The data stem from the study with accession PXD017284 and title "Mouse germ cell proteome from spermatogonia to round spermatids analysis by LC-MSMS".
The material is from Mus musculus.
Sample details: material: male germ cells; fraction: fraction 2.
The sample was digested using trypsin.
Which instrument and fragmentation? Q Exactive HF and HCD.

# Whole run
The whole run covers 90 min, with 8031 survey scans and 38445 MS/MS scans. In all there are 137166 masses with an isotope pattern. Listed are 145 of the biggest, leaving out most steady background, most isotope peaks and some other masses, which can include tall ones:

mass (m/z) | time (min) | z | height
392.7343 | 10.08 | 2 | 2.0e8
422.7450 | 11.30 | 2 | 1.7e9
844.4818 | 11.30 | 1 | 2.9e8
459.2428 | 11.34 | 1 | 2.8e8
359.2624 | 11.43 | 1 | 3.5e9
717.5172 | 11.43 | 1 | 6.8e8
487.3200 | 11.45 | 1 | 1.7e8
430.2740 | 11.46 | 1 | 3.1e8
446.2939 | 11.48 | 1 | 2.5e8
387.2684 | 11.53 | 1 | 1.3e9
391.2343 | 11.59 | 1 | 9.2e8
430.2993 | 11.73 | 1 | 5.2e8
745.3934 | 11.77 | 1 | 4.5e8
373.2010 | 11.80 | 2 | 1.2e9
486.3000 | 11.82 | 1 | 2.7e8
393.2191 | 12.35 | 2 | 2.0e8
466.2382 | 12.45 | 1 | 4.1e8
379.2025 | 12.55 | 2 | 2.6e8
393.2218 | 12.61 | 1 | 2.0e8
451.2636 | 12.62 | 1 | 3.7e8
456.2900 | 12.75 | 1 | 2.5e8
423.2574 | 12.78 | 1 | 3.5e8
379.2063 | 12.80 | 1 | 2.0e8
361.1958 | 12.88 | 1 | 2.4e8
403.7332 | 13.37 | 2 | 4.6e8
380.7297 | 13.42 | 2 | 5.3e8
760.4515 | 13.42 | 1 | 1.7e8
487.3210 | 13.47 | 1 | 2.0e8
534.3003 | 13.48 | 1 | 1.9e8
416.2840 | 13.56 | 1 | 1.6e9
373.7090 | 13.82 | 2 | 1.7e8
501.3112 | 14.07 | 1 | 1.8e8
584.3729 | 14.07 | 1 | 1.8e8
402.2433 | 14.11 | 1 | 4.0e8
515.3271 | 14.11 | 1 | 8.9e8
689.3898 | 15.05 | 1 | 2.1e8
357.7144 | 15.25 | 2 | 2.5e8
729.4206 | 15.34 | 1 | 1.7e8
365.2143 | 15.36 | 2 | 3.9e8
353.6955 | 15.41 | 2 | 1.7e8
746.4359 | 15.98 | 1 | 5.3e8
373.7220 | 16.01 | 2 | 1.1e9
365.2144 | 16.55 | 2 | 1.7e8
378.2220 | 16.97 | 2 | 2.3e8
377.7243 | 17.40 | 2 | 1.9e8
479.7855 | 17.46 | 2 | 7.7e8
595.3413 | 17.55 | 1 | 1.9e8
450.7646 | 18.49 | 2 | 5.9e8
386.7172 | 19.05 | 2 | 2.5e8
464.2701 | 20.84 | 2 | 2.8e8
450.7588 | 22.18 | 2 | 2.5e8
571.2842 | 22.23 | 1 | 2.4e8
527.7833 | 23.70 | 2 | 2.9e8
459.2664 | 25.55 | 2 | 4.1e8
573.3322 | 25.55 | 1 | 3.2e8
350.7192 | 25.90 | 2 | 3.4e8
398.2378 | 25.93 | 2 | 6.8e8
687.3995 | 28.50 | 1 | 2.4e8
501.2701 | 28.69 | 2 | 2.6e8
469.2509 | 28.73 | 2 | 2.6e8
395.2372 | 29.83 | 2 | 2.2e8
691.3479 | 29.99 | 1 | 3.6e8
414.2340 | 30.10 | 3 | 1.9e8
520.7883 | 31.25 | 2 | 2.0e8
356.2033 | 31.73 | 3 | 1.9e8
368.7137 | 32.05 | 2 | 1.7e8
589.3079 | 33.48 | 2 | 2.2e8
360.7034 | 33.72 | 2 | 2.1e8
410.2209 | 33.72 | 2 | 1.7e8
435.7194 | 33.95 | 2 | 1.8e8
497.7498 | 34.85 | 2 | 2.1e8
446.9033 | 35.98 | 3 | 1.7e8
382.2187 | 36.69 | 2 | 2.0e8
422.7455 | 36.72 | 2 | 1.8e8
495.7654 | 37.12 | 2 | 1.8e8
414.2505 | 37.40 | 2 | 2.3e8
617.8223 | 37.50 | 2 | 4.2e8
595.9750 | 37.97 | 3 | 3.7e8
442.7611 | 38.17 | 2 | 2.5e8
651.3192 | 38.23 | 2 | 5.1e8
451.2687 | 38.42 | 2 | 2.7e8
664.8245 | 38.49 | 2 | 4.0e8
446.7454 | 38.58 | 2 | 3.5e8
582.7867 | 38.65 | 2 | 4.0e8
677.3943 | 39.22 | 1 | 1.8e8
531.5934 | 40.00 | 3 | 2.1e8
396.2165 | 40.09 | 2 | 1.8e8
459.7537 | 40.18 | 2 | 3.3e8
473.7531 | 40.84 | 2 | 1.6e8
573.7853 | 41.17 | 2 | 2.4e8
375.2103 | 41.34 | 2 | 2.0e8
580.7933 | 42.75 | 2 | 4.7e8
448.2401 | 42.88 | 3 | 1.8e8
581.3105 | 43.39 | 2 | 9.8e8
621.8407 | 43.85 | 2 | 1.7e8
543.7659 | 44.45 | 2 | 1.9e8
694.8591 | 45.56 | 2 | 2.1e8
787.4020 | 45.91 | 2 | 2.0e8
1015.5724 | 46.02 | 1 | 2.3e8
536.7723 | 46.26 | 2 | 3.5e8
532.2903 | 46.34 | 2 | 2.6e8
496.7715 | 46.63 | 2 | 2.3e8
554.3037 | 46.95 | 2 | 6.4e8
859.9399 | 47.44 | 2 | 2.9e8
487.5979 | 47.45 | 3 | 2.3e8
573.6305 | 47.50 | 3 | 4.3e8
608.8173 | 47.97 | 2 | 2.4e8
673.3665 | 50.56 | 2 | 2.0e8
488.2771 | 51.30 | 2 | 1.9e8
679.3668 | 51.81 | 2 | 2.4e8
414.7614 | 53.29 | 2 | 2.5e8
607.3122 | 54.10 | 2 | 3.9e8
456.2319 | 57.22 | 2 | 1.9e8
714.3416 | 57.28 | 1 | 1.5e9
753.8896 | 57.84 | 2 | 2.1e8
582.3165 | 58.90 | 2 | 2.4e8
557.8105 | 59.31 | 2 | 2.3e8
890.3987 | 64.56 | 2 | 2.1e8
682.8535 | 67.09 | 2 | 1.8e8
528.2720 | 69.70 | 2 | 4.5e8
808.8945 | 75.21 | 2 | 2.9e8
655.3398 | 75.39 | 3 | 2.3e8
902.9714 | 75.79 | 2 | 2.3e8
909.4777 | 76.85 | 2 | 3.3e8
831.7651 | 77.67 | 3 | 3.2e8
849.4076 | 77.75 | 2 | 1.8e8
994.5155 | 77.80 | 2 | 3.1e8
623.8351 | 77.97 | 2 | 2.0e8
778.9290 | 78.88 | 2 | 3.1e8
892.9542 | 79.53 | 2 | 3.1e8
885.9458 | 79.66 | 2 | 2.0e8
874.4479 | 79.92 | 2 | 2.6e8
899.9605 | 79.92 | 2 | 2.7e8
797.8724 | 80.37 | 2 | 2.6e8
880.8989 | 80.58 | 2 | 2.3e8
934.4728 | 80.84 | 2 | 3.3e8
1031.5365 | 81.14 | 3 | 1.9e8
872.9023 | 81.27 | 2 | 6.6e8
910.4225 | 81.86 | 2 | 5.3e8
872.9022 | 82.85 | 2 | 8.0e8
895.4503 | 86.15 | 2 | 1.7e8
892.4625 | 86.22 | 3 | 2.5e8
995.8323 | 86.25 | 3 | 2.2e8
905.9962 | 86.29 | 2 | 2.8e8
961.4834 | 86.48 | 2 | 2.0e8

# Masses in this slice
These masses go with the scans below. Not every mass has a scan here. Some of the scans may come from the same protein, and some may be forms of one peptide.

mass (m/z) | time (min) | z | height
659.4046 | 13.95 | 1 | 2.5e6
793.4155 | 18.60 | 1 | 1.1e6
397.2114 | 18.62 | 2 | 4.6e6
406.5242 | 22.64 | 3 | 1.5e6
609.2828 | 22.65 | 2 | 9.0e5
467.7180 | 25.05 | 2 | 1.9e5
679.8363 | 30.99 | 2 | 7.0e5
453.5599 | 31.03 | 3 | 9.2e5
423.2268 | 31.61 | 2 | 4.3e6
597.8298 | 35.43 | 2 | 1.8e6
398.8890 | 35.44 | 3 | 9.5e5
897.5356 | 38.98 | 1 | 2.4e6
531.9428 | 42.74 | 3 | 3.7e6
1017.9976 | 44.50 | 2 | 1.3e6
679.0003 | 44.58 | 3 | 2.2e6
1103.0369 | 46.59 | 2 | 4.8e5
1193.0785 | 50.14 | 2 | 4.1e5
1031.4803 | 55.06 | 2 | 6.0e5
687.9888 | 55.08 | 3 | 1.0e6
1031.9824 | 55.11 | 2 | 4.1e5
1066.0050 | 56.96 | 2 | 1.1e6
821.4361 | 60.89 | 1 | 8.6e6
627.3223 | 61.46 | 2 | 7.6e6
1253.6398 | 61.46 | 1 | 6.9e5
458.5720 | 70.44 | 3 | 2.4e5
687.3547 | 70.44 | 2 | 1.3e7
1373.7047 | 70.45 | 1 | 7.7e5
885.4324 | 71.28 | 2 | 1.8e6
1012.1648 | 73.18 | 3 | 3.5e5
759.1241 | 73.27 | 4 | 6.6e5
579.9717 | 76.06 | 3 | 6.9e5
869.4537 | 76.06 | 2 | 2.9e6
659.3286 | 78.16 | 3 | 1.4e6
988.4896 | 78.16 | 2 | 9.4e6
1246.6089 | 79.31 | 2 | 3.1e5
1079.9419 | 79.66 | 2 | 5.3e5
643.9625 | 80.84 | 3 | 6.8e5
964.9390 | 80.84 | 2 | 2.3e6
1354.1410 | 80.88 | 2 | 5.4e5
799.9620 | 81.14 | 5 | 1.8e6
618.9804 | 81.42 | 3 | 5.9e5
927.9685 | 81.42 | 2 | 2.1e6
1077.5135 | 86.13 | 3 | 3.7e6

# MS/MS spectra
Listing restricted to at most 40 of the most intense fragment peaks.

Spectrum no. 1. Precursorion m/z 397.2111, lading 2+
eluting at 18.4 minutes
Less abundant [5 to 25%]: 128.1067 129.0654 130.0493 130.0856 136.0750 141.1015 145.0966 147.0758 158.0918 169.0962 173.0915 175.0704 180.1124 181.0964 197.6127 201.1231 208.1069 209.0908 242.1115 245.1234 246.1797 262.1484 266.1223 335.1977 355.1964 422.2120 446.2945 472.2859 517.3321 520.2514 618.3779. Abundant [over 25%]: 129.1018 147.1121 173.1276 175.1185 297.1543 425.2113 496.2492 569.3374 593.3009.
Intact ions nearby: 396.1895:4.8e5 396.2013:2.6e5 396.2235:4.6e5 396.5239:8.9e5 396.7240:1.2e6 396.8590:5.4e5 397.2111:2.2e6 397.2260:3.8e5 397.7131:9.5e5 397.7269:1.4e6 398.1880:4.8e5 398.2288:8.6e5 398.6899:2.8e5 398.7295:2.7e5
What each peak is: y1 175.1185, y2 262.1484, y3 425.2113, y4 496.2492, y5 593.3009, y5^2 297.1543, b2 201.1231, y1-NH3 158.0918, y2-NH3 245.1234, a2 173.1276, int PA-CO 141.1015, int PA 169.0962, immonium Y 136.0750
Candidates:
1. TVPAYSR 98%
Protein: Ribosome biogenesis protein BOP1 (Bop1, P97452)

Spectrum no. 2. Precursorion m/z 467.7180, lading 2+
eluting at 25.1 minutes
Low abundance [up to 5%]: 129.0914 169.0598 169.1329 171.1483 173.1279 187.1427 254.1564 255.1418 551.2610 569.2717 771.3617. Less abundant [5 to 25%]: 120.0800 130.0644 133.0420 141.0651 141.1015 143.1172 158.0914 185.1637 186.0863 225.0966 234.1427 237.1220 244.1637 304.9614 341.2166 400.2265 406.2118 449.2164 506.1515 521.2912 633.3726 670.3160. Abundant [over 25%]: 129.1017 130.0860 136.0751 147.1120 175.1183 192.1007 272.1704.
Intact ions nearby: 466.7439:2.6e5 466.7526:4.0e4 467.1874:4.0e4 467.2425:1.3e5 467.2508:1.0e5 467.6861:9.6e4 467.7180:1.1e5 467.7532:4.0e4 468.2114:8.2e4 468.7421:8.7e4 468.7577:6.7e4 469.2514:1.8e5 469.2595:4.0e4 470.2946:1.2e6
What each peak is: y1 147.1120, y3 406.2118, y4 569.2717, y5 670.3160, y6 771.3617, y1-H2O 129.1017, y1-NH3 130.0860, y4-H2O 551.2610, a2 237.1220, immonium C(cam) 133.0420, immonium Y 136.0751
Candidates:
1. YTTYC(cam)VK 99%
Protein: Serine/threonine-protein kinase Nek4 (Nek4, Q9Z1J2)

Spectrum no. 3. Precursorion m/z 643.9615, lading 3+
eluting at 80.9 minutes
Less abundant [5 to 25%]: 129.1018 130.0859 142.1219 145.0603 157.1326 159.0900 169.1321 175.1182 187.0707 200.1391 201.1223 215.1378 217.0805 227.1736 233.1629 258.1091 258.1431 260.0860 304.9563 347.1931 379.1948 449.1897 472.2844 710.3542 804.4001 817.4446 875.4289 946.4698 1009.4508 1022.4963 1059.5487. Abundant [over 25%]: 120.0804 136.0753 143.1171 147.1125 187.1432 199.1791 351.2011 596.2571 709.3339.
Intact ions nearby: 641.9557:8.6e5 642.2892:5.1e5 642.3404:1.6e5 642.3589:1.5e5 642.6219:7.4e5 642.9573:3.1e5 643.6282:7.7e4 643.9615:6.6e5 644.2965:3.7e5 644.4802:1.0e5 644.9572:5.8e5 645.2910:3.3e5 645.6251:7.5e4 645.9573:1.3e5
What each peak is: y1 175.1182, y3 449.1897, y4 596.2571, y5 709.3339, y8 1009.4508, b2 145.0603, b3 260.0860, immonium F 120.0804
Candidates:
1. SGDFLGETIGNELFNC(cam)R selected as M+1 90%
Protein: Ubiquitin carboxyl-terminal hydrolase 34 (Usp34, Q6ZQ93)

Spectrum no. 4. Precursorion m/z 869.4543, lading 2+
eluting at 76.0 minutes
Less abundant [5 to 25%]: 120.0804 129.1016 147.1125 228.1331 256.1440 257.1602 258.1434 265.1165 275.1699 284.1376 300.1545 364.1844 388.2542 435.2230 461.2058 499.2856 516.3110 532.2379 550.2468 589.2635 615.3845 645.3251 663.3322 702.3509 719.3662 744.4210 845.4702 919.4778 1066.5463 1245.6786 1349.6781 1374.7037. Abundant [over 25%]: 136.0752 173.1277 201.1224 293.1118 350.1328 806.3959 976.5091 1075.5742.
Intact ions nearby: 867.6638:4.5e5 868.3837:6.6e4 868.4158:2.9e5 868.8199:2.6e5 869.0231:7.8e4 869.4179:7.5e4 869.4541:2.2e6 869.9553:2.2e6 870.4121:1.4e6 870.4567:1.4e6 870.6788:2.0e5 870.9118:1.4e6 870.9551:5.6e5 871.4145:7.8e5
What each peak is: y1 147.1125, y2 275.1699, y3 388.2542, y4 516.3110, y5 615.3845, y6 744.4210, y7 845.4702, y8 976.5091, y9 1075.5742, y11 1245.6786, b2 201.1224, b3 364.1844, b5 550.2468, b6 663.3322, y1-H2O 129.1016, y2-H2O 257.1602, y2-NH3 258.1434, y4-NH3 499.2856, b5-H2O 532.2379, b6-H2O 645.3251, a2 173.1277, int VQ 228.1331, int YE-CO 265.1165, int YE 293.1118, int EGL 300.1545, int YEG 350.1328, int VMTE 461.2058, immonium Y 136.0752
Candidates:
1. SLYEGLVMTEVQIQK 99%
Protein: GrpE protein homolog 1, mitochondrial (Grpel1, Q99LP6)
Likely interfering peptide: TSDSPWFLSGSETLGR (2+), giving y7 719.3662, y8 806.3959, y9 919.4778, y10 1066.5463, y12 1349.6781

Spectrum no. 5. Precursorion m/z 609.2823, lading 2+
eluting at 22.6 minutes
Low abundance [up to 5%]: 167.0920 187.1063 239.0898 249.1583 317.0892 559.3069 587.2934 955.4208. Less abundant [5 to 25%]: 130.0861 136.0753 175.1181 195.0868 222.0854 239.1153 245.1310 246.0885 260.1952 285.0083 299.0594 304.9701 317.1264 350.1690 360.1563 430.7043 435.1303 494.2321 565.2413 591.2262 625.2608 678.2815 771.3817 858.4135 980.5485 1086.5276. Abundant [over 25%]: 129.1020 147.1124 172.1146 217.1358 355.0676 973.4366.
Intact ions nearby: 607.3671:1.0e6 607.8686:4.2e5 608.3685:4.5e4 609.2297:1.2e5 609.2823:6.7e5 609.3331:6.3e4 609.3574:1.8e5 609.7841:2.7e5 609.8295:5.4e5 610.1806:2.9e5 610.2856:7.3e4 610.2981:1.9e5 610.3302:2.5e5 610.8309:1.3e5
What each peak is: y1 147.1124, y5 587.2934, y7 771.3817, y8 858.4135, y9 973.4366, y10 1086.5276, b2 245.1310, b3 360.1563, y1-H2O 129.1020, y1-NH3 130.0861, y9-H2O 955.4208, a2 217.1358, int HT 239.1153, int PSHTA 494.2321
Candidates:
1. MLDSPSHTAMK 99%
Protein: HEAT repeat-containing protein 5B (Heatr5b, Q8C547)

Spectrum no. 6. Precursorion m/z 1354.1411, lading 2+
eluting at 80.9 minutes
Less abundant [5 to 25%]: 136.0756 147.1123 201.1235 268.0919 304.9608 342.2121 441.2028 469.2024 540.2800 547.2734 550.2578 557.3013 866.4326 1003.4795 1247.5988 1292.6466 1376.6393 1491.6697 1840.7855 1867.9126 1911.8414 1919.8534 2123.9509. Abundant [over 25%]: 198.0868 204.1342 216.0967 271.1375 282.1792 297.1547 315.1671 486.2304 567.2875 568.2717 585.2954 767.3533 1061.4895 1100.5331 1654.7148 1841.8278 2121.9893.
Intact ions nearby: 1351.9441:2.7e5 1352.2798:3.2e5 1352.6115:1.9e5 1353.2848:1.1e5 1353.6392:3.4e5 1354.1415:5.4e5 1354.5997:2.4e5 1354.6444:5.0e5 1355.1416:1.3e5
What each peak is: y1 147.1123, y2 204.1342, y5 547.2734, y7 767.3533, y8 866.4326, y9 1003.4795, y10 1100.5331, y11 1247.5988, y12 1376.6393, y13 1491.6697, y14 1654.7148, y15 1840.7855, y16 1911.8414, y18 2121.9893, y18^2 1061.4895, b2 216.0967, b3 315.1671, b5 486.2304, b6 585.2954, b2-H2O 198.0868, b3-H2O 297.1547, b5-NH3 469.2024, b6-H2O 567.2875, b6-NH3 568.2717, a6 557.3013, int TV 201.1235, int VGN 271.1375, int PLA 282.1792, immonium Y 136.0756
Candidates:
1. NTVGNVPLAWYDEFPHVGYDLDGK selected as M+1 99%
Protein: Ribosome biogenesis protein BOP1 (Bop1, P97452)

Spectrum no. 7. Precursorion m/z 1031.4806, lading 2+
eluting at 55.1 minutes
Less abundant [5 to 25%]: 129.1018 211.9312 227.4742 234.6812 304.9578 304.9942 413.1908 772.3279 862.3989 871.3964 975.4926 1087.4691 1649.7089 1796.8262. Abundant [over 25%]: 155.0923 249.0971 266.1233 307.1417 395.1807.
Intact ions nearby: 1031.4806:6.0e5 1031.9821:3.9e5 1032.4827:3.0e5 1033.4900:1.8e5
What each peak is: y2 307.1417, y7 862.3989, y8 975.4926, y16 1796.8262, b2 266.1233, b3 413.1908, b7 772.3279, b8 871.3964, b10 1087.4691, y1-H2O 129.1018, b2-NH3 249.0971, b3-H2O 395.1807
Candidates:
1. HQFSSNAVTDINLDNVC(cam)K 90%
Protein: Ubiquitin carboxyl-terminal hydrolase 34 (Usp34, Q6ZQ93)

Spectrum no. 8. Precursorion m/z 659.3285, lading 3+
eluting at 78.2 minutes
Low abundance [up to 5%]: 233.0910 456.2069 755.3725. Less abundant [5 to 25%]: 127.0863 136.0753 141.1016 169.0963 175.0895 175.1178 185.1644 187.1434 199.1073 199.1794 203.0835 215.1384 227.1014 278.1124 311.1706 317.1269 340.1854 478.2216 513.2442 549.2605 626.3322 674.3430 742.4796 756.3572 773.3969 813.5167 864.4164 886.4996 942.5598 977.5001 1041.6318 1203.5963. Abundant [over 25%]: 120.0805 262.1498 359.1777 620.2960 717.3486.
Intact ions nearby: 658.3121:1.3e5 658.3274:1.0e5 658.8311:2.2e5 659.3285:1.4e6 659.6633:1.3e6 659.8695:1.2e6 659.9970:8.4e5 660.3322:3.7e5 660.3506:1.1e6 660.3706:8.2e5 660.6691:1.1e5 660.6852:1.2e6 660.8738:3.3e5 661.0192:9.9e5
What each peak is: y1 175.1178, y2 262.1498, y4 478.2216, y5 549.2605, y6 620.2960, y7 717.3486, y7^2 359.1777, y8 864.4164, y9 977.5001, y11 1203.5963, b2 203.0835, b3 317.1269, b5-H2O 513.2442, b6-H2O 626.3322, b7-H2O 755.3725, b7-NH3 756.3572, a2 175.0895, int PA-CO 141.1016, int PA 169.0963, int LT-CO 187.1434, int EP-CO 199.1073, int LT 215.1384, int EP 227.1014, int LEP 340.1854, int PAATD 456.2069, immonium F 120.0805
Candidates:
1. AMNLTLEPEIFPAATDSR 99%
Protein: Aminoacylase-1 (Acy1, Q99JW2)

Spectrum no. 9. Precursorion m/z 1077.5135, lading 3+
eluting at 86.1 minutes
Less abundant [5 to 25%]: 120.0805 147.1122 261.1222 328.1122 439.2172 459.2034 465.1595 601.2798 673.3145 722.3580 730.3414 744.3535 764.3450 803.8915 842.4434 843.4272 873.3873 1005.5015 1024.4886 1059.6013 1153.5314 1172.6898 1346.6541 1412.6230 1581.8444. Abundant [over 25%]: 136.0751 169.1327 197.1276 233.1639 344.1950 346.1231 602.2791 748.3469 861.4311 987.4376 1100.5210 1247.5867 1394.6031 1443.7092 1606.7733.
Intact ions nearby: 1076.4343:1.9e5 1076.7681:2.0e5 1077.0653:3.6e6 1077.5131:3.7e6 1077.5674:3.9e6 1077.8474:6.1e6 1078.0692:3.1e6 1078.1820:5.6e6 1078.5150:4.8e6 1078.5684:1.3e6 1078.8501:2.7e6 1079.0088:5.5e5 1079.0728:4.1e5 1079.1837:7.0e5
What each peak is: y1 147.1122, y3 439.2172, y4 602.2791, y5 673.3145, y6 744.3535, y7 873.3873, y8 987.4376, y9 1100.5210, y10 1247.5867, y11 1346.6541, y12 1443.7092, y12^2 722.3580, y13 1606.7733, y13^2 803.8915, b7 748.3469, b8 861.4311, b9 1024.4886, b10 1153.5314, b13 1412.6230, b7-H2O 730.3414, b8-H2O 843.4272, b13-H2O 1394.6031, a2 233.1639, int PV-CO 169.1327, int PV 197.1276, int YP 261.1222, int PVF 344.1950, int YEGD 465.1595, immonium F 120.0805, immonium Y 136.0751
Candidates:
1. LFSGEDVLYEGDSIVYPVFINEAAYYEK 99%
Protein: N-acyl-aromatic-L-amino acid amidohydrolase (carboxylate-forming) (Acy3, Q91XE4)
Likely interfering peptide: ESEIIDFFLGASLKDEVLK (2+), giving b3 346.1231, b4 459.2034, y10 1059.6013, y11 1172.6898, y14 1581.8444

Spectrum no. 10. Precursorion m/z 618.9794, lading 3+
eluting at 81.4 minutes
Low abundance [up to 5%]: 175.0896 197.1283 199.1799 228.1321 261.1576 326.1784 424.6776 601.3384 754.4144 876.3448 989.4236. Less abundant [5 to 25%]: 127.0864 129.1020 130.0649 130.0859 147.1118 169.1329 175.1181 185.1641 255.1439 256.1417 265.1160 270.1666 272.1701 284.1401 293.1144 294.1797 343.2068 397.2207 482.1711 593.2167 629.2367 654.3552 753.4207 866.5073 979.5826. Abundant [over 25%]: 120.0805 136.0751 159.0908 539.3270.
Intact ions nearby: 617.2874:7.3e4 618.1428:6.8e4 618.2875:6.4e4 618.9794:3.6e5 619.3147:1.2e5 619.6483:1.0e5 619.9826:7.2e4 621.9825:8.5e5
What each peak is: y1 175.1181, y2 272.1701, y3 343.2068, y5 539.3270, y5^2 270.1666, y6 654.3552, y7 753.4207, y8 866.5073, y9 979.5826, b2 293.1144, b5 593.2167, b7 876.3448, b8 989.4236, y2-NH3 255.1439, y3-NH3 326.1784, a2 265.1160, int PV-CO 169.1329, int PV 197.1283, int PW-CO 256.1417, int PW 284.1401, int PWL 397.2207, immonium Y 136.0751, immonium W 159.0908
Candidates:
1. YEDANPWLLVDPVAPR 99%
Protein: Multiple inositol polyphosphate phosphatase 1 (Minpp1, Q9Z2L6)

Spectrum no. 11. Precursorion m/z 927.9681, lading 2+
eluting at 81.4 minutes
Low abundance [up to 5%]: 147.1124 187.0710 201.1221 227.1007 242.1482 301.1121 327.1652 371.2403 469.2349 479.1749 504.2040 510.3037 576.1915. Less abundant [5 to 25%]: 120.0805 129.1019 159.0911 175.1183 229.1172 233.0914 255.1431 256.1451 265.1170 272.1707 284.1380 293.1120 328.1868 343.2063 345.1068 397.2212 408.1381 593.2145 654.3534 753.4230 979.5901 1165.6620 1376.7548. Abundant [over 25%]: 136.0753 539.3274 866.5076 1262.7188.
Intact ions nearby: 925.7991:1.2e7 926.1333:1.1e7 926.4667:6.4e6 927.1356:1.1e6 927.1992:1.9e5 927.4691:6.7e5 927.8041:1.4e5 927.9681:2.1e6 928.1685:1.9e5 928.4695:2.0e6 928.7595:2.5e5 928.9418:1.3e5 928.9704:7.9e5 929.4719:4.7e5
The same neutral mass as scan 10, in a different charge state and at about the same time. Shared peaks include that scan's y1, y2, y3, y5, y6, y7, y8 and y9.
What each peak is: y1 175.1183, y2 272.1707, y3 343.2063, y5 539.3274, y6 654.3534, y7 753.4230, y8 866.5076, y9 979.5901, y10 1165.6620, y11 1262.7188, y12 1376.7548, b2 293.1120, b3 408.1381, b4 479.1749, b5 593.2145, y2-NH3 255.1431, b5-NH3 576.1915, a2 265.1170, int DA 187.0710, int PW-CO 256.1451, int PW 284.1380, int DAN 301.1121, int LVD 328.1868, int PWL 397.2212, int PWLL 510.3037, immonium Y 136.0753, immonium W 159.0911
Candidates:
1. YEDANPWLLVDPVAPR 99%
Protein: Multiple inositol polyphosphate phosphatase 1 (Minpp1, Q9Z2L6)

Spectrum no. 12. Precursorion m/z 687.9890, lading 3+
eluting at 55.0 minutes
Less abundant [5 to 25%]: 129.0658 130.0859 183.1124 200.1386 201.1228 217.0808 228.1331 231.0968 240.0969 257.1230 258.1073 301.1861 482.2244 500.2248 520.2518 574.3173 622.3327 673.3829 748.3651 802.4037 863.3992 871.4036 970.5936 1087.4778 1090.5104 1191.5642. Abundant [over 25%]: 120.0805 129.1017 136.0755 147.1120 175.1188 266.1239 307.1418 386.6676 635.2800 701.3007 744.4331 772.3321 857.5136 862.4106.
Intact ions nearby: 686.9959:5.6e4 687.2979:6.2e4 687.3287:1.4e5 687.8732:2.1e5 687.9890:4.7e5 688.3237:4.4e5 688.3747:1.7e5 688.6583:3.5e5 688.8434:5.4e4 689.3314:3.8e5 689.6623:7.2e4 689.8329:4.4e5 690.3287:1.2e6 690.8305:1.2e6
The same neutral mass as scan 7, at another charge and at about the same time. Recurring here: that scan's b2, b7, b8, b10, y2 and y7.
What each peak is: y1 147.1120, y2 307.1418, y4 520.2518, y5 635.2800, y6 748.3651, y7 862.4106, y9 1090.5104, y10 1191.5642, b2 266.1239, b4 500.2248, b6 701.3007, b7 772.3321, b7^2 386.6676, b8 871.4036, b10 1087.4778, y1-H2O 129.1017, y1-NH3 130.0859, int VT-H2O 183.1124, int IN-CO 200.1386, int VT 201.1228, int TD 217.0808, int IN 228.1331, immonium F 120.0805
Candidates:
1. HQFSSNAVTDINLDNVC(cam)K 99%
Protein: Ubiquitin carboxyl-terminal hydrolase 34 (Usp34, Q6ZQ93)

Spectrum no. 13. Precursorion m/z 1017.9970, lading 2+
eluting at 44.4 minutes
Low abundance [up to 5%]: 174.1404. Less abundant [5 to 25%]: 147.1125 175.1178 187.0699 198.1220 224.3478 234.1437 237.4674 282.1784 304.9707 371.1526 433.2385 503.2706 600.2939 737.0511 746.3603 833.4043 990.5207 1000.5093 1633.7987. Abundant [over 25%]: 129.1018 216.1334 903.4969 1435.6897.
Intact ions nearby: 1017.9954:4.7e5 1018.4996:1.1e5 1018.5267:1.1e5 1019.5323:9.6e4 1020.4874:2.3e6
What each peak is: y1 147.1125, y2 234.1437, y5 433.2385, y8 746.3603, y9 833.4043, y15 1435.6897, y17 1633.7987, b2 187.0699, b6 600.2939, y1-H2O 129.1018, y2-H2O 216.1334, int PSEG 371.1526
Candidates:
1. DASKPTPGTSLFSPSEGAASK 90%
Protein: Zinc finger protein 609 (Znf609, Q8BZ47)

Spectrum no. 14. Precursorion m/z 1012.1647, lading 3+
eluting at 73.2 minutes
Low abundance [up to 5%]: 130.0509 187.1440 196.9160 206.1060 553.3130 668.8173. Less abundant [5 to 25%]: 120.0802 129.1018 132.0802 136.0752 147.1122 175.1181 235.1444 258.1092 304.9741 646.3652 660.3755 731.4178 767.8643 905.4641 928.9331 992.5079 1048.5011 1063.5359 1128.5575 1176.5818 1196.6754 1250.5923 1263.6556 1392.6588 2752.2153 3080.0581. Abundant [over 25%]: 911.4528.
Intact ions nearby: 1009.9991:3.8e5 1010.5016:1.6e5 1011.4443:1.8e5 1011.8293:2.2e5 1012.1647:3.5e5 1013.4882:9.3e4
What each peak is: y1 175.1181, y6 660.3755, y7 731.4178, y9 905.4641, y10 992.5079, y11 1063.5359, y13 1263.6556, b18^2 928.9331, b2-H2O^2 120.0802
Candidates:
1. KQGENKENLDGGLDAAESLASSSAPAGFIR selected as M+2 60%
Protein: Tyrosine-protein kinase ABL2 (Abl2, Q4JIM5), if the peptide is right

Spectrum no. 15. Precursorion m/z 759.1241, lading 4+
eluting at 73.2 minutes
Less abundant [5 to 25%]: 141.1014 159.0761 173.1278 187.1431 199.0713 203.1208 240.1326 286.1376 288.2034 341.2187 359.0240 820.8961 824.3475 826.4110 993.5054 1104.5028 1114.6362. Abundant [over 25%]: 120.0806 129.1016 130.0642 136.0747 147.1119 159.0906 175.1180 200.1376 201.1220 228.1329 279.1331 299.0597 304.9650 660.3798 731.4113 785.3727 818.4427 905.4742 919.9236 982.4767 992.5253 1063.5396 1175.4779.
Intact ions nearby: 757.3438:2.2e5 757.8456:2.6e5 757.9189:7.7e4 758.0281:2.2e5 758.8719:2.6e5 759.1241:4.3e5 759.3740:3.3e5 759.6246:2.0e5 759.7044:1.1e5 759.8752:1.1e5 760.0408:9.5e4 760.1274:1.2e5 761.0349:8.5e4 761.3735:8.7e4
What each peak is: y1 175.1180, y2 288.2034, y6 660.3798, y7 731.4113, y8 818.4427, y9 905.4742, y10 992.5253, y11 1063.5396, b5^2 279.1331, b15^2 785.3727, b16^2 820.8961, b2-NH3 240.1326, b2-H2O^2 120.0806, b18-H2O^2 919.9236, int AS 159.0761, int SL-CO 173.1278, int NL-CO 200.1376, int SL 201.1220, int NL 228.1329, int LDG 286.1376
Candidates:
1. KQGENKENLDGGLDAAESLASSSAPAGFIR selected as M+1 90%
Protein: Tyrosine-protein kinase ABL2 (Abl2, Q4JIM5)

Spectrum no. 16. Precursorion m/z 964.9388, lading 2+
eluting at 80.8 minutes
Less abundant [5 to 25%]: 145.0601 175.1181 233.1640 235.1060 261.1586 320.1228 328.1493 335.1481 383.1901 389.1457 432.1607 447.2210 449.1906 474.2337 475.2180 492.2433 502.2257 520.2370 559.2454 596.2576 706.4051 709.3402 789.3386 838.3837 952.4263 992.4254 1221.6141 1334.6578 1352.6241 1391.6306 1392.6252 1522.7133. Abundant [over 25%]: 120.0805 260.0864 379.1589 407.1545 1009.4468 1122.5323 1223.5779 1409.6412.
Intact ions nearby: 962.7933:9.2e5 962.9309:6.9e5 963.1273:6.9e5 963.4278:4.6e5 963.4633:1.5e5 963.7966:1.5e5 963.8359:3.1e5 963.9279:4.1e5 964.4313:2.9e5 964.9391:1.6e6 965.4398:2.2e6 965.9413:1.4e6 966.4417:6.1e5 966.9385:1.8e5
What each peak is: y1 175.1181, y2 335.1481, y3 449.1906, y4 596.2576, y5 709.3402, y6 838.3837, y7 952.4263, y8 1009.4468, y9 1122.5323, y10 1223.5779, y11 1352.6241, y12 1409.6412, y13 1522.7133, b2 145.0601, b3 260.0864, b4 407.1545, b5 520.2370, y3-NH3 432.1607, y8-NH3 992.4254, y12-H2O 1391.6306, y12-NH3 1392.6252, b4-H2O 389.1457, b5-H2O 502.2257, b6-H2O 559.2454, b8-H2O 789.3386, a4 379.1589, a5 492.2433, int FL-CO 233.1640, int FL 261.1586, int GDF 320.1228, int FLGE 447.2210, immonium F 120.0805
Candidates:
1. SGDFLGETIGNELFNC(cam)R 99%
Protein: Ubiquitin carboxyl-terminal hydrolase 34 (Usp34, Q6ZQ93)

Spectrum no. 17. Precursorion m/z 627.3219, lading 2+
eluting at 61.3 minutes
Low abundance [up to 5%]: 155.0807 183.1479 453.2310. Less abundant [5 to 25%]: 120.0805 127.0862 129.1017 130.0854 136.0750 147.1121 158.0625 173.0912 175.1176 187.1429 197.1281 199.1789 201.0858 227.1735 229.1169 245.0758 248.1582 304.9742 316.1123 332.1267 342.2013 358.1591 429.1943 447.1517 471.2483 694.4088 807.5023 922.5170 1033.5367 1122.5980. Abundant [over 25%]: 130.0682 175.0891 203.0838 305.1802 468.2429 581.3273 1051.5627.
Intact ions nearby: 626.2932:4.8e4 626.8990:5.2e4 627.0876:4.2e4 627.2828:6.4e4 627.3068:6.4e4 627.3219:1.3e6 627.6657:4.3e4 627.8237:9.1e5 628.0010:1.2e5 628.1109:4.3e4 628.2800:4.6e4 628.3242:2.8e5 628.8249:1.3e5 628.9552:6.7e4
What each peak is: y1 147.1121, y2 248.1582, y3 305.1802, y4 468.2429, y5 581.3273, y6 694.4088, y8 922.5170, y9 1051.5627, y10 1122.5980, b2 203.0838, b3 332.1267, b4 447.1517, y1-H2O 129.1017, y1-NH3 130.0854, a2 175.0891, int AE-CO 173.0912, int LI-CO 199.1789, int AE 201.0858, int LI 227.1735, int DL 229.1169, int ED 245.0758, int AED 316.1123, int DLI 342.2013, int EDL 358.1591, int AEDL 429.1943, immonium Y 136.0750
Candidates:
1. MAEDLILYGTK 99%
Protein: Argininosuccinate lyase (Asl, Q91YI0)

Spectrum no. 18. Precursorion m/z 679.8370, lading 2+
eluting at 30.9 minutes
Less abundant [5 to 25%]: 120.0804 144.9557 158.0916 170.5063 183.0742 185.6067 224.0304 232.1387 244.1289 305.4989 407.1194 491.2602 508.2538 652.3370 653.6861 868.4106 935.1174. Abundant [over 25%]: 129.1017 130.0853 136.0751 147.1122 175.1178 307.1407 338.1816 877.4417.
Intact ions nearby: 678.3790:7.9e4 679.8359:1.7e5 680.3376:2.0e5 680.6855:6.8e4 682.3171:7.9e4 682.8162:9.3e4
What each peak is: y1 147.1122, y2 307.1407, y4 491.2602, y8 877.4417, b7 652.3370, b9 868.4106, y1-NH3 130.0853, a2 129.1017
Candidates:
1. VGTSHGITDLAC(cam)K 90%
Protein: Methyltransferase like 27 (Mettl27, Q8BGM4)

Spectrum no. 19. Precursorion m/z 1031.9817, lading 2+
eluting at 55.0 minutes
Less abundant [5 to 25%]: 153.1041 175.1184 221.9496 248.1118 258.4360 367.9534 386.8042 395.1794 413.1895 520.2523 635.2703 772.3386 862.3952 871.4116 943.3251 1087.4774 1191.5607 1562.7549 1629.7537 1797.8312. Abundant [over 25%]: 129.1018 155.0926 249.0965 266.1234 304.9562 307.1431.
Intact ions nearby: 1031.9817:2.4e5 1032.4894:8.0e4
What each peak is: y2 307.1431, y4 520.2523, y5 635.2703, y7 862.3952, y10 1191.5607, y14 1562.7549, b2 266.1234, b3 413.1895, b7 772.3386, b8 871.4116, b10 1087.4774, y1-H2O 129.1018, b2-H2O 248.1118, b2-NH3 249.0965, b3-H2O 395.1794
Candidates:
1. HQFSSNAVTDINLDNVC(cam)K selected as M+1 99%
Protein: Ubiquitin carboxyl-terminal hydrolase 34 (Usp34, Q6ZQ93)

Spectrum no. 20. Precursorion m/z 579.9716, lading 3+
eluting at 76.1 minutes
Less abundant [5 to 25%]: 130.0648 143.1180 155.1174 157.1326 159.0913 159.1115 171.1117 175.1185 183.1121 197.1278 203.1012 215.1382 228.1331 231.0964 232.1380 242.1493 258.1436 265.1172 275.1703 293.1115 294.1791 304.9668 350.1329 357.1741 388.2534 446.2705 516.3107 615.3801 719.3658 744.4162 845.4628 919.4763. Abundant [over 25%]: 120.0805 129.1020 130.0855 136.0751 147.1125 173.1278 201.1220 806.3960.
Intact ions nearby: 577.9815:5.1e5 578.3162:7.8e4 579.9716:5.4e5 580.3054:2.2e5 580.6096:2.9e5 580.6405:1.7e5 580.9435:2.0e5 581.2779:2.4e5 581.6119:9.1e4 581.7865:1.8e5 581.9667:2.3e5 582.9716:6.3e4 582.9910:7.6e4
The same neutral mass as scan 4, in a different charge state and at about the same time. Recurring here: scan 4's b2, y1, y2, y3, y4, y5, y6 and y7.
What each peak is: y1 147.1125, y2 275.1703, y3 388.2534, y4 516.3107, y5 615.3801, y6 744.4162, y7 845.4628, b2 201.1220, y1-H2O 129.1020, y1-NH3 130.0855, y2-NH3 258.1436, b2-H2O 183.1121, a2 173.1278, int GL-CO 143.1180, int GL 171.1117, int TE-CO 203.1012, int VQ 228.1331, int TE 231.0964, int QI 242.1493, int YE-CO 265.1172, int YE 293.1115, int YEG 350.1329, int EVQ 357.1741, immonium Y 136.0751
Candidates:
1. SLYEGLVMTEVQIQK 99%
Protein: GrpE protein homolog 1, mitochondrial (Grpel1, Q99LP6)

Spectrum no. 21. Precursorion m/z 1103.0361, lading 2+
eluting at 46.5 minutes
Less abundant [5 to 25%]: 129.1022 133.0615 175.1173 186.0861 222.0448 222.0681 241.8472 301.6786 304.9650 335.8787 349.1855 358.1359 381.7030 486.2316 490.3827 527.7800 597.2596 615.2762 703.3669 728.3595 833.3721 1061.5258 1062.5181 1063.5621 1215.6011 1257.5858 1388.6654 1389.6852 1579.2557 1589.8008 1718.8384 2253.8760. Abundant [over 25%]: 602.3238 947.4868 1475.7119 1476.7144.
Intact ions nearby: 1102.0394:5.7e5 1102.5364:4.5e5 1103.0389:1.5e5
What each peak is: y1 175.1173, y3 349.1855, y6 602.3238, y7 703.3669, y9 947.4868, y10 1061.5258, y14 1388.6654, y15 1475.7119, b2 186.0861, b4 358.1359, b5 486.2316, b6 615.2762, b7 728.3595, b6-H2O 597.2596, y15 M+1 1476.7144
Candidates:
1. NAGDKEISGGNVNPFTPGVSSR selected as M+2 85%
2. NAGDKEISGGNVN(deam)PFTPGVSSR selected as M+1 10%
Protein: HEAT repeat-containing protein 5B (Heatr5b, Q8C547)

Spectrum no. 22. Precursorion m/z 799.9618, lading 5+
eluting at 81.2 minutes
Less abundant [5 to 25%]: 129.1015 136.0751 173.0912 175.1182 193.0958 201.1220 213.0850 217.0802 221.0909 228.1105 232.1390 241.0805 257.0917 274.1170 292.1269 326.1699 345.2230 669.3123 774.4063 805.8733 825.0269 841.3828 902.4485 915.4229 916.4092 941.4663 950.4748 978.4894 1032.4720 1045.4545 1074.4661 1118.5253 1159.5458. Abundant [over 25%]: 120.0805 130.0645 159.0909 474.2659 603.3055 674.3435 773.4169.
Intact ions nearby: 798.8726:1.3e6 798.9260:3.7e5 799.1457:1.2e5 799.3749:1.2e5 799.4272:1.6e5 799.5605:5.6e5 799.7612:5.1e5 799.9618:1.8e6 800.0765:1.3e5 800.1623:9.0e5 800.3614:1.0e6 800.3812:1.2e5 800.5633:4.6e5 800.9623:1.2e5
What each peak is: y1 175.1182, y2 232.1390, y3 345.2230, y4 474.2659, y5 603.3055, y6 674.3435, y7 773.4169, y8 902.4485, y10 1118.5253, b2 274.1170, b14^2 805.8733, b15^2 841.3828, b28^3 1074.4661, int SI 201.1220, int SE 217.0802, immonium F 120.0805, immonium W 159.0909
Candidates:
1. WSPADRPSFAETHQAFETMFHDSSISEEVAEELGR selected as M+2 90%
Protein: Tyrosine-protein kinase ABL2 (Abl2, Q4JIM5)

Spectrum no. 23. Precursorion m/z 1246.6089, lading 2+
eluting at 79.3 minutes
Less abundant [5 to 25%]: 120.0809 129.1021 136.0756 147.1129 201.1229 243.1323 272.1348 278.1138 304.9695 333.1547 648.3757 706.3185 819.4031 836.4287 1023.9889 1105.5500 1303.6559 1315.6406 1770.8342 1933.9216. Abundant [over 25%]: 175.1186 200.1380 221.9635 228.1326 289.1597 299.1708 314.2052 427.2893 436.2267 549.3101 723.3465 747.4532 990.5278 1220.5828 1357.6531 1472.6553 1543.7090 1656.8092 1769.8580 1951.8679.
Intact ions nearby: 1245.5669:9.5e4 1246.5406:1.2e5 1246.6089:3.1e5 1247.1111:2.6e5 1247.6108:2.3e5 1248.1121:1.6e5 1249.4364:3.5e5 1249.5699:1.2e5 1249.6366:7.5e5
What each peak is: y1 175.1186, y2 289.1597, y3 436.2267, y4 549.3101, y5 648.3757, y6 747.4532, y8 990.5278, y9 1105.5500, y10 1220.5828, y11 1357.6531, y12 1472.6553, y13 1543.7090, y14 1656.8092, y15 1769.8580, y17^2 1023.9889, b2 228.1326, b3 299.1708, b6 723.3465, b7 836.4287, y2-NH3 272.1348, b6-NH3 706.3185, b7-NH3 819.4031, a2 200.1380, int NY 278.1138, int AFN 333.1547, immonium F 120.0809, immonium Y 136.0756
Candidates:
1. NIAFNYILADHDDQDVVLFNR 99%
Protein: Ubiquitin carboxyl-terminal hydrolase 34 (Usp34, Q6ZQ93)

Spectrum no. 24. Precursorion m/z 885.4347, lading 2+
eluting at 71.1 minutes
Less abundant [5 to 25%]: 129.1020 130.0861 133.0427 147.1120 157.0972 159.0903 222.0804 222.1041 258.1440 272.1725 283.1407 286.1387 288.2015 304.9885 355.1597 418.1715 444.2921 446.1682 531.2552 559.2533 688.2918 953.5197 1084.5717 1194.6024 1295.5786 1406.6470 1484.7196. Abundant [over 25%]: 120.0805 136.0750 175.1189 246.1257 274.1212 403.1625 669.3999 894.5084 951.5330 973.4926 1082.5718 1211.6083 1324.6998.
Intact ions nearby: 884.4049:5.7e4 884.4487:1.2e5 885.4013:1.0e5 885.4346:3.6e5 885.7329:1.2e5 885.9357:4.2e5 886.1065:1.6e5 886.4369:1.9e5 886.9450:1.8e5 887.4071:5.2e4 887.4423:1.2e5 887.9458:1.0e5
What each peak is: y1 175.1189, y2 288.2015, y4 444.2921, y6 669.3999, y8 894.5084, y9 951.5330, y10 1082.5718, y11 1211.6083, y12 1324.6998, y13 1484.7196, b3 286.1387, b4 446.1682, b5 559.2533, b6 688.2918, y11-NH3 1194.6024, a3 258.1440, a4 418.1715, a5 531.2552, int GV-CO 129.1020, int GV 157.0972, int IC(cam)-CO 246.1257, int IC(cam) 274.1212, int GPQ 283.1407, int C(cam)LE 403.1625, immonium C(cam) 133.0427
Candidates:
1. N(deam)GIC(cam)LEMGPQPQGVLR 98%
Protein: N-acyl-aromatic-L-amino acid amidohydrolase (carboxylate-forming) (Acy3, Q91XE4)

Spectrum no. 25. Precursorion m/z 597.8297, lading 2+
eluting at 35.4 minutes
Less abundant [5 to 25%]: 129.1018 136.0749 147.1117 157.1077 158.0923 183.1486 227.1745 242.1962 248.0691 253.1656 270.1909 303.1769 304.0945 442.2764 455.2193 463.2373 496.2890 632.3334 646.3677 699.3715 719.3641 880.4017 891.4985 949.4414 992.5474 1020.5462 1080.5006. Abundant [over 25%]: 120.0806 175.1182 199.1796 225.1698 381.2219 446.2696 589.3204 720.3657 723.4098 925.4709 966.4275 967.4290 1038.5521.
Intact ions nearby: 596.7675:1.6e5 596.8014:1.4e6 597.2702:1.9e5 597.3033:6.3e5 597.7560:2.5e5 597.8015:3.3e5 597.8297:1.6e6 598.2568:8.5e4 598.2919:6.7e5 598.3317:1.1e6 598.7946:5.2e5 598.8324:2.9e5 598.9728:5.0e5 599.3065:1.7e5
What each peak is: y1 175.1182, y6 699.3715, y8 925.4709, y8^2 463.2373, y9 1038.5521, b2 270.1909, b4 496.2890, b6 723.4098, b8 891.4985, b9 1020.5462, y1-H2O 157.1077, y1-NH3 158.0923, y4-NH3 455.2193, b2-NH3 253.1656, a2 242.1962, a9 992.5474, p-NH3^2 589.3204
Candidates:
1. RLPELNPAER 99%
Protein: Galactose-1-phosphate uridylyltransferase (Galt, Q03249)

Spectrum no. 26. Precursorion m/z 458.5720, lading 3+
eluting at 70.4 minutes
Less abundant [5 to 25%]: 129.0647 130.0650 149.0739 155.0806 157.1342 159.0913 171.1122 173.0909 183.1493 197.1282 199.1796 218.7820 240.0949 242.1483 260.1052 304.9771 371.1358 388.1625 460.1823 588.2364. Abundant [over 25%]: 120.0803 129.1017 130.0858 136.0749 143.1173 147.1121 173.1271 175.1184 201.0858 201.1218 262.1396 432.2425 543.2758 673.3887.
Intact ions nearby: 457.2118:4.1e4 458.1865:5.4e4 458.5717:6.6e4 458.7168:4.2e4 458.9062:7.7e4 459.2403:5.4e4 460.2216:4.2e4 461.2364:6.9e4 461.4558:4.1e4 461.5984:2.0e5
What each peak is: y1 147.1121, y2 262.1396, y4 432.2425, y6 673.3887, b2 201.0858, b4 460.1823, b5 588.2364, y1-H2O 129.1017, y1-NH3 130.0858, y5-NH3 543.2758, a2 173.0909, int MQQ 388.1625
Candidates:
1. AEMQQILQGLDK 99%
Protein: Argininosuccinate lyase (Asl, Q91YI0)

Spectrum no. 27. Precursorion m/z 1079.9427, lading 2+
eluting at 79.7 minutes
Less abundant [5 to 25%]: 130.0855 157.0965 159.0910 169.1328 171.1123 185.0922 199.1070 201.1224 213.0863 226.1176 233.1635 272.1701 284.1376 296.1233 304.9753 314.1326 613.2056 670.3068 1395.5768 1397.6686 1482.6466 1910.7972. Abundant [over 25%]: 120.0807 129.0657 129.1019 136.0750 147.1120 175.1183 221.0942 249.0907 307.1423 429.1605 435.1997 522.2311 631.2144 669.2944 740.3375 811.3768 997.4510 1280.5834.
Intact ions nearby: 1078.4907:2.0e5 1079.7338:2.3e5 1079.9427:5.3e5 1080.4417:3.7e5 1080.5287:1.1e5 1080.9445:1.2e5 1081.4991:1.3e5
What each peak is: y1 147.1120, y2 307.1423, y4 435.1997, y5 522.2311, y6 669.2944, y7 740.3375, y8 811.3768, y9 997.4510, y11 1280.5834, y13 1482.6466, y17 1910.7972, b2 249.0907, y1-H2O 129.1019, y1-NH3 130.0855, b2-CH4SO 185.0922, a2 221.0942, int GA 129.0657, int TP-CO 171.1123, int TP 199.1070, int DP 213.0863, int PW 284.1376, int PTD-H2O 296.1233, int PTD 314.1326, int PTDD 429.1605, int PTDDSD 631.2144, immonium F 120.0807, immonium W 159.0910
Candidates:
1. M(ox)TPTDDSDPWWAAFSGAC(cam)K 99%
Protein: Aminoacylase-1 (Acy1, Q99JW2)

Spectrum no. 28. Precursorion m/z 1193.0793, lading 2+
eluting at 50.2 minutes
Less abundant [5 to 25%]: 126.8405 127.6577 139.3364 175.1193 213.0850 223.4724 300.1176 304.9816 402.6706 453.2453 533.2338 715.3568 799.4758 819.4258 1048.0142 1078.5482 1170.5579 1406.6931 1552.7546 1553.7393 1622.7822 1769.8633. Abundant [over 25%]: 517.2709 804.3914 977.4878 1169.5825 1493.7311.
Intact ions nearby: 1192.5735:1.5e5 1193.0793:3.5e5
What each peak is: y1 175.1193, y5 517.2709, y8 819.4258, y10 977.4878, y11 1078.5482, y15 1493.7311, y16 1622.7822, y17 1769.8633, y20^2 1048.0142, int PD 213.0850, int SPD 300.1176
Candidates:
1. TTSPDLFESQSLTSASSKPSSAR selected as M+1 90%
Protein: Epsin-2 (Epn2, Q8CHU3)

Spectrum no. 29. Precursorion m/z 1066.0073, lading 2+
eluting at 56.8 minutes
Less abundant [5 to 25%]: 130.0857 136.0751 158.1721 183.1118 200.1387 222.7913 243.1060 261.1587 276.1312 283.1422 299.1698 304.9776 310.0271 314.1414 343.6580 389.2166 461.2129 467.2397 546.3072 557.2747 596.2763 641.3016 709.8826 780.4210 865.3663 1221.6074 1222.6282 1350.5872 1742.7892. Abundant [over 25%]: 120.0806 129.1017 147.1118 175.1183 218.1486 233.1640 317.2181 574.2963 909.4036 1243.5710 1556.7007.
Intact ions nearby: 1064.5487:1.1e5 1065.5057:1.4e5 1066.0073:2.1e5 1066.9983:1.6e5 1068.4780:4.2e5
What each peak is: no assignments
Candidates: unknown

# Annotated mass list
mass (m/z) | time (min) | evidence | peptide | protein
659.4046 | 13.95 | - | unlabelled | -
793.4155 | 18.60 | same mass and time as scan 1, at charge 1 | TVPAYSR | Bop1
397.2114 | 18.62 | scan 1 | TVPAYSR | Bop1
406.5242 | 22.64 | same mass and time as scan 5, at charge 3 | MLDSPSHTAMK | Heatr5b
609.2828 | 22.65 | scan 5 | MLDSPSHTAMK | Heatr5b
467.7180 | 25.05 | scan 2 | YTTYC(cam)VK | Nek4
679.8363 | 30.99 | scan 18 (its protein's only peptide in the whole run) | VGTSHGITDLAC(cam)K | Mettl27 (rests on one peptide)
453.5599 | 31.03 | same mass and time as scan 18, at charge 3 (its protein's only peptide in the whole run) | VGTSHGITDLAC(cam)K | Mettl27 (rests on one peptide)
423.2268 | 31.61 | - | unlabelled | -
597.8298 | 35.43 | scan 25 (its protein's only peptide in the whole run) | RLPELNPAER | Galt (rests on one peptide)
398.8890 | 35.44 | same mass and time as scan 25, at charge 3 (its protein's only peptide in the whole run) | RLPELNPAER | Galt (rests on one peptide)
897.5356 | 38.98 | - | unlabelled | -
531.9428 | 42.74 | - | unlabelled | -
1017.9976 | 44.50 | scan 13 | DASKPTPGTSLFSPSEGAASK | Znf609
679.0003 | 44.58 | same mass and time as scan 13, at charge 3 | DASKPTPGTSLFSPSEGAASK | Znf609
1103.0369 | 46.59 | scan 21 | NAGDKEISGGNVNPFTPGVSSR selected as M+2 | Heatr5b
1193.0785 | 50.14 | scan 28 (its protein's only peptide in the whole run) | TTSPDLFESQSLTSASSKPSSAR selected as M+1 | Epn2 (rests on one peptide)
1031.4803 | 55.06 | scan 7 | HQFSSNAVTDINLDNVC(cam)K | Usp34
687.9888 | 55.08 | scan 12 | HQFSSNAVTDINLDNVC(cam)K | Usp34
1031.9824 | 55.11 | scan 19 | HQFSSNAVTDINLDNVC(cam)K selected as M+1 | Usp34
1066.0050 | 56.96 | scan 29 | unlabelled | -
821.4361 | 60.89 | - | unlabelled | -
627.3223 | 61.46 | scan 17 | MAEDLILYGTK | Asl
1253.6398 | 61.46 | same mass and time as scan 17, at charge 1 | MAEDLILYGTK | Asl
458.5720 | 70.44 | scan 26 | AEMQQILQGLDK | Asl
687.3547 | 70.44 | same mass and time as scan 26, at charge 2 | AEMQQILQGLDK | Asl
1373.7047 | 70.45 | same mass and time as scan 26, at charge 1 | AEMQQILQGLDK | Asl
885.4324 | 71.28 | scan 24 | N(deam)GIC(cam)LEMGPQPQGVLR | Acy3
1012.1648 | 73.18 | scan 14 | KQGENKENLDGGLDAAESLASSSAPAGFIR selected as M+2 (uncertain) | Abl2, if the peptide is right
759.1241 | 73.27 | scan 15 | KQGENKENLDGGLDAAESLASSSAPAGFIR selected as M+1 | Abl2
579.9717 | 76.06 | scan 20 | SLYEGLVMTEVQIQK | Grpel1
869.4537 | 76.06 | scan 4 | SLYEGLVMTEVQIQK | Grpel1
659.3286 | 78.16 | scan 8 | AMNLTLEPEIFPAATDSR | Acy1
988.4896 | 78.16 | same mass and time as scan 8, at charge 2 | AMNLTLEPEIFPAATDSR | Acy1
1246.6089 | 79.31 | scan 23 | NIAFNYILADHDDQDVVLFNR | Usp34
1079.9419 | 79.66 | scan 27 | M(ox)TPTDDSDPWWAAFSGAC(cam)K | Acy1
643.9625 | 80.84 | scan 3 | SGDFLGETIGNELFNC(cam)R selected as M+1 | Usp34
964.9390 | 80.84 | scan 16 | SGDFLGETIGNELFNC(cam)R | Usp34
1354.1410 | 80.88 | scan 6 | NTVGNVPLAWYDEFPHVGYDLDGK selected as M+1 | Bop1
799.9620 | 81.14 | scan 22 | WSPADRPSFAETHQAFETMFHDSSISEEVAEELGR selected as M+2 | Abl2
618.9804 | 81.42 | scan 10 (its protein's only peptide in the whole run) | YEDANPWLLVDPVAPR | Minpp1 (rests on one peptide)
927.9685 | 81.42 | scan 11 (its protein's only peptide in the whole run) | YEDANPWLLVDPVAPR | Minpp1 (rests on one peptide)
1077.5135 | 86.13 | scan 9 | LFSGEDVLYEGDSIVYPVFINEAAYYEK | Acy3

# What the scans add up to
- Scans 1 and 6: 2 peptides of Ribosome biogenesis protein BOP1 (Bop1, P97452). These scans cover residues 120-143 and 338-344 of its 732 residues.
- Scans 3, 7, 12, 16, 19 and 23: 3 peptides of Ubiquitin carboxyl-terminal hydrolase 34 (Usp34, Q6ZQ93). These scans cover residues 752-768, 877-894 and 2865-2885 of its 3582 residues.
- Scans 5 and 21: 2 peptides of HEAT repeat-containing protein 5B (Heatr5b, Q8C547). These scans cover residues 1111-1132 and 1734-1744 of its 2070 residues.
- Scans 8 and 27: 2 peptides of Aminoacylase-1 (Acy1, Q99JW2). These scans cover residues 314-350 of its 408 residues.
- Scans 9 and 24: 2 peptides of N-acyl-aromatic-L-amino acid amidohydrolase (carboxylate-forming) (Acy3, Q91XE4). These scans cover residues 172-187 and 263-290 of its 318 residues.
- Scans 15 and 22: 2 peptides of Tyrosine-protein kinase ABL2 (Abl2, Q4JIM5). These scans cover residues 524-558 and 584-613 of its 1182 residues. Scan 14 may belong here too.
- Scans 17 and 26: 2 peptides of Argininosuccinate lyase (Asl, Q91YI0). These scans cover residues 58-69 and 256-266 of its 464 residues.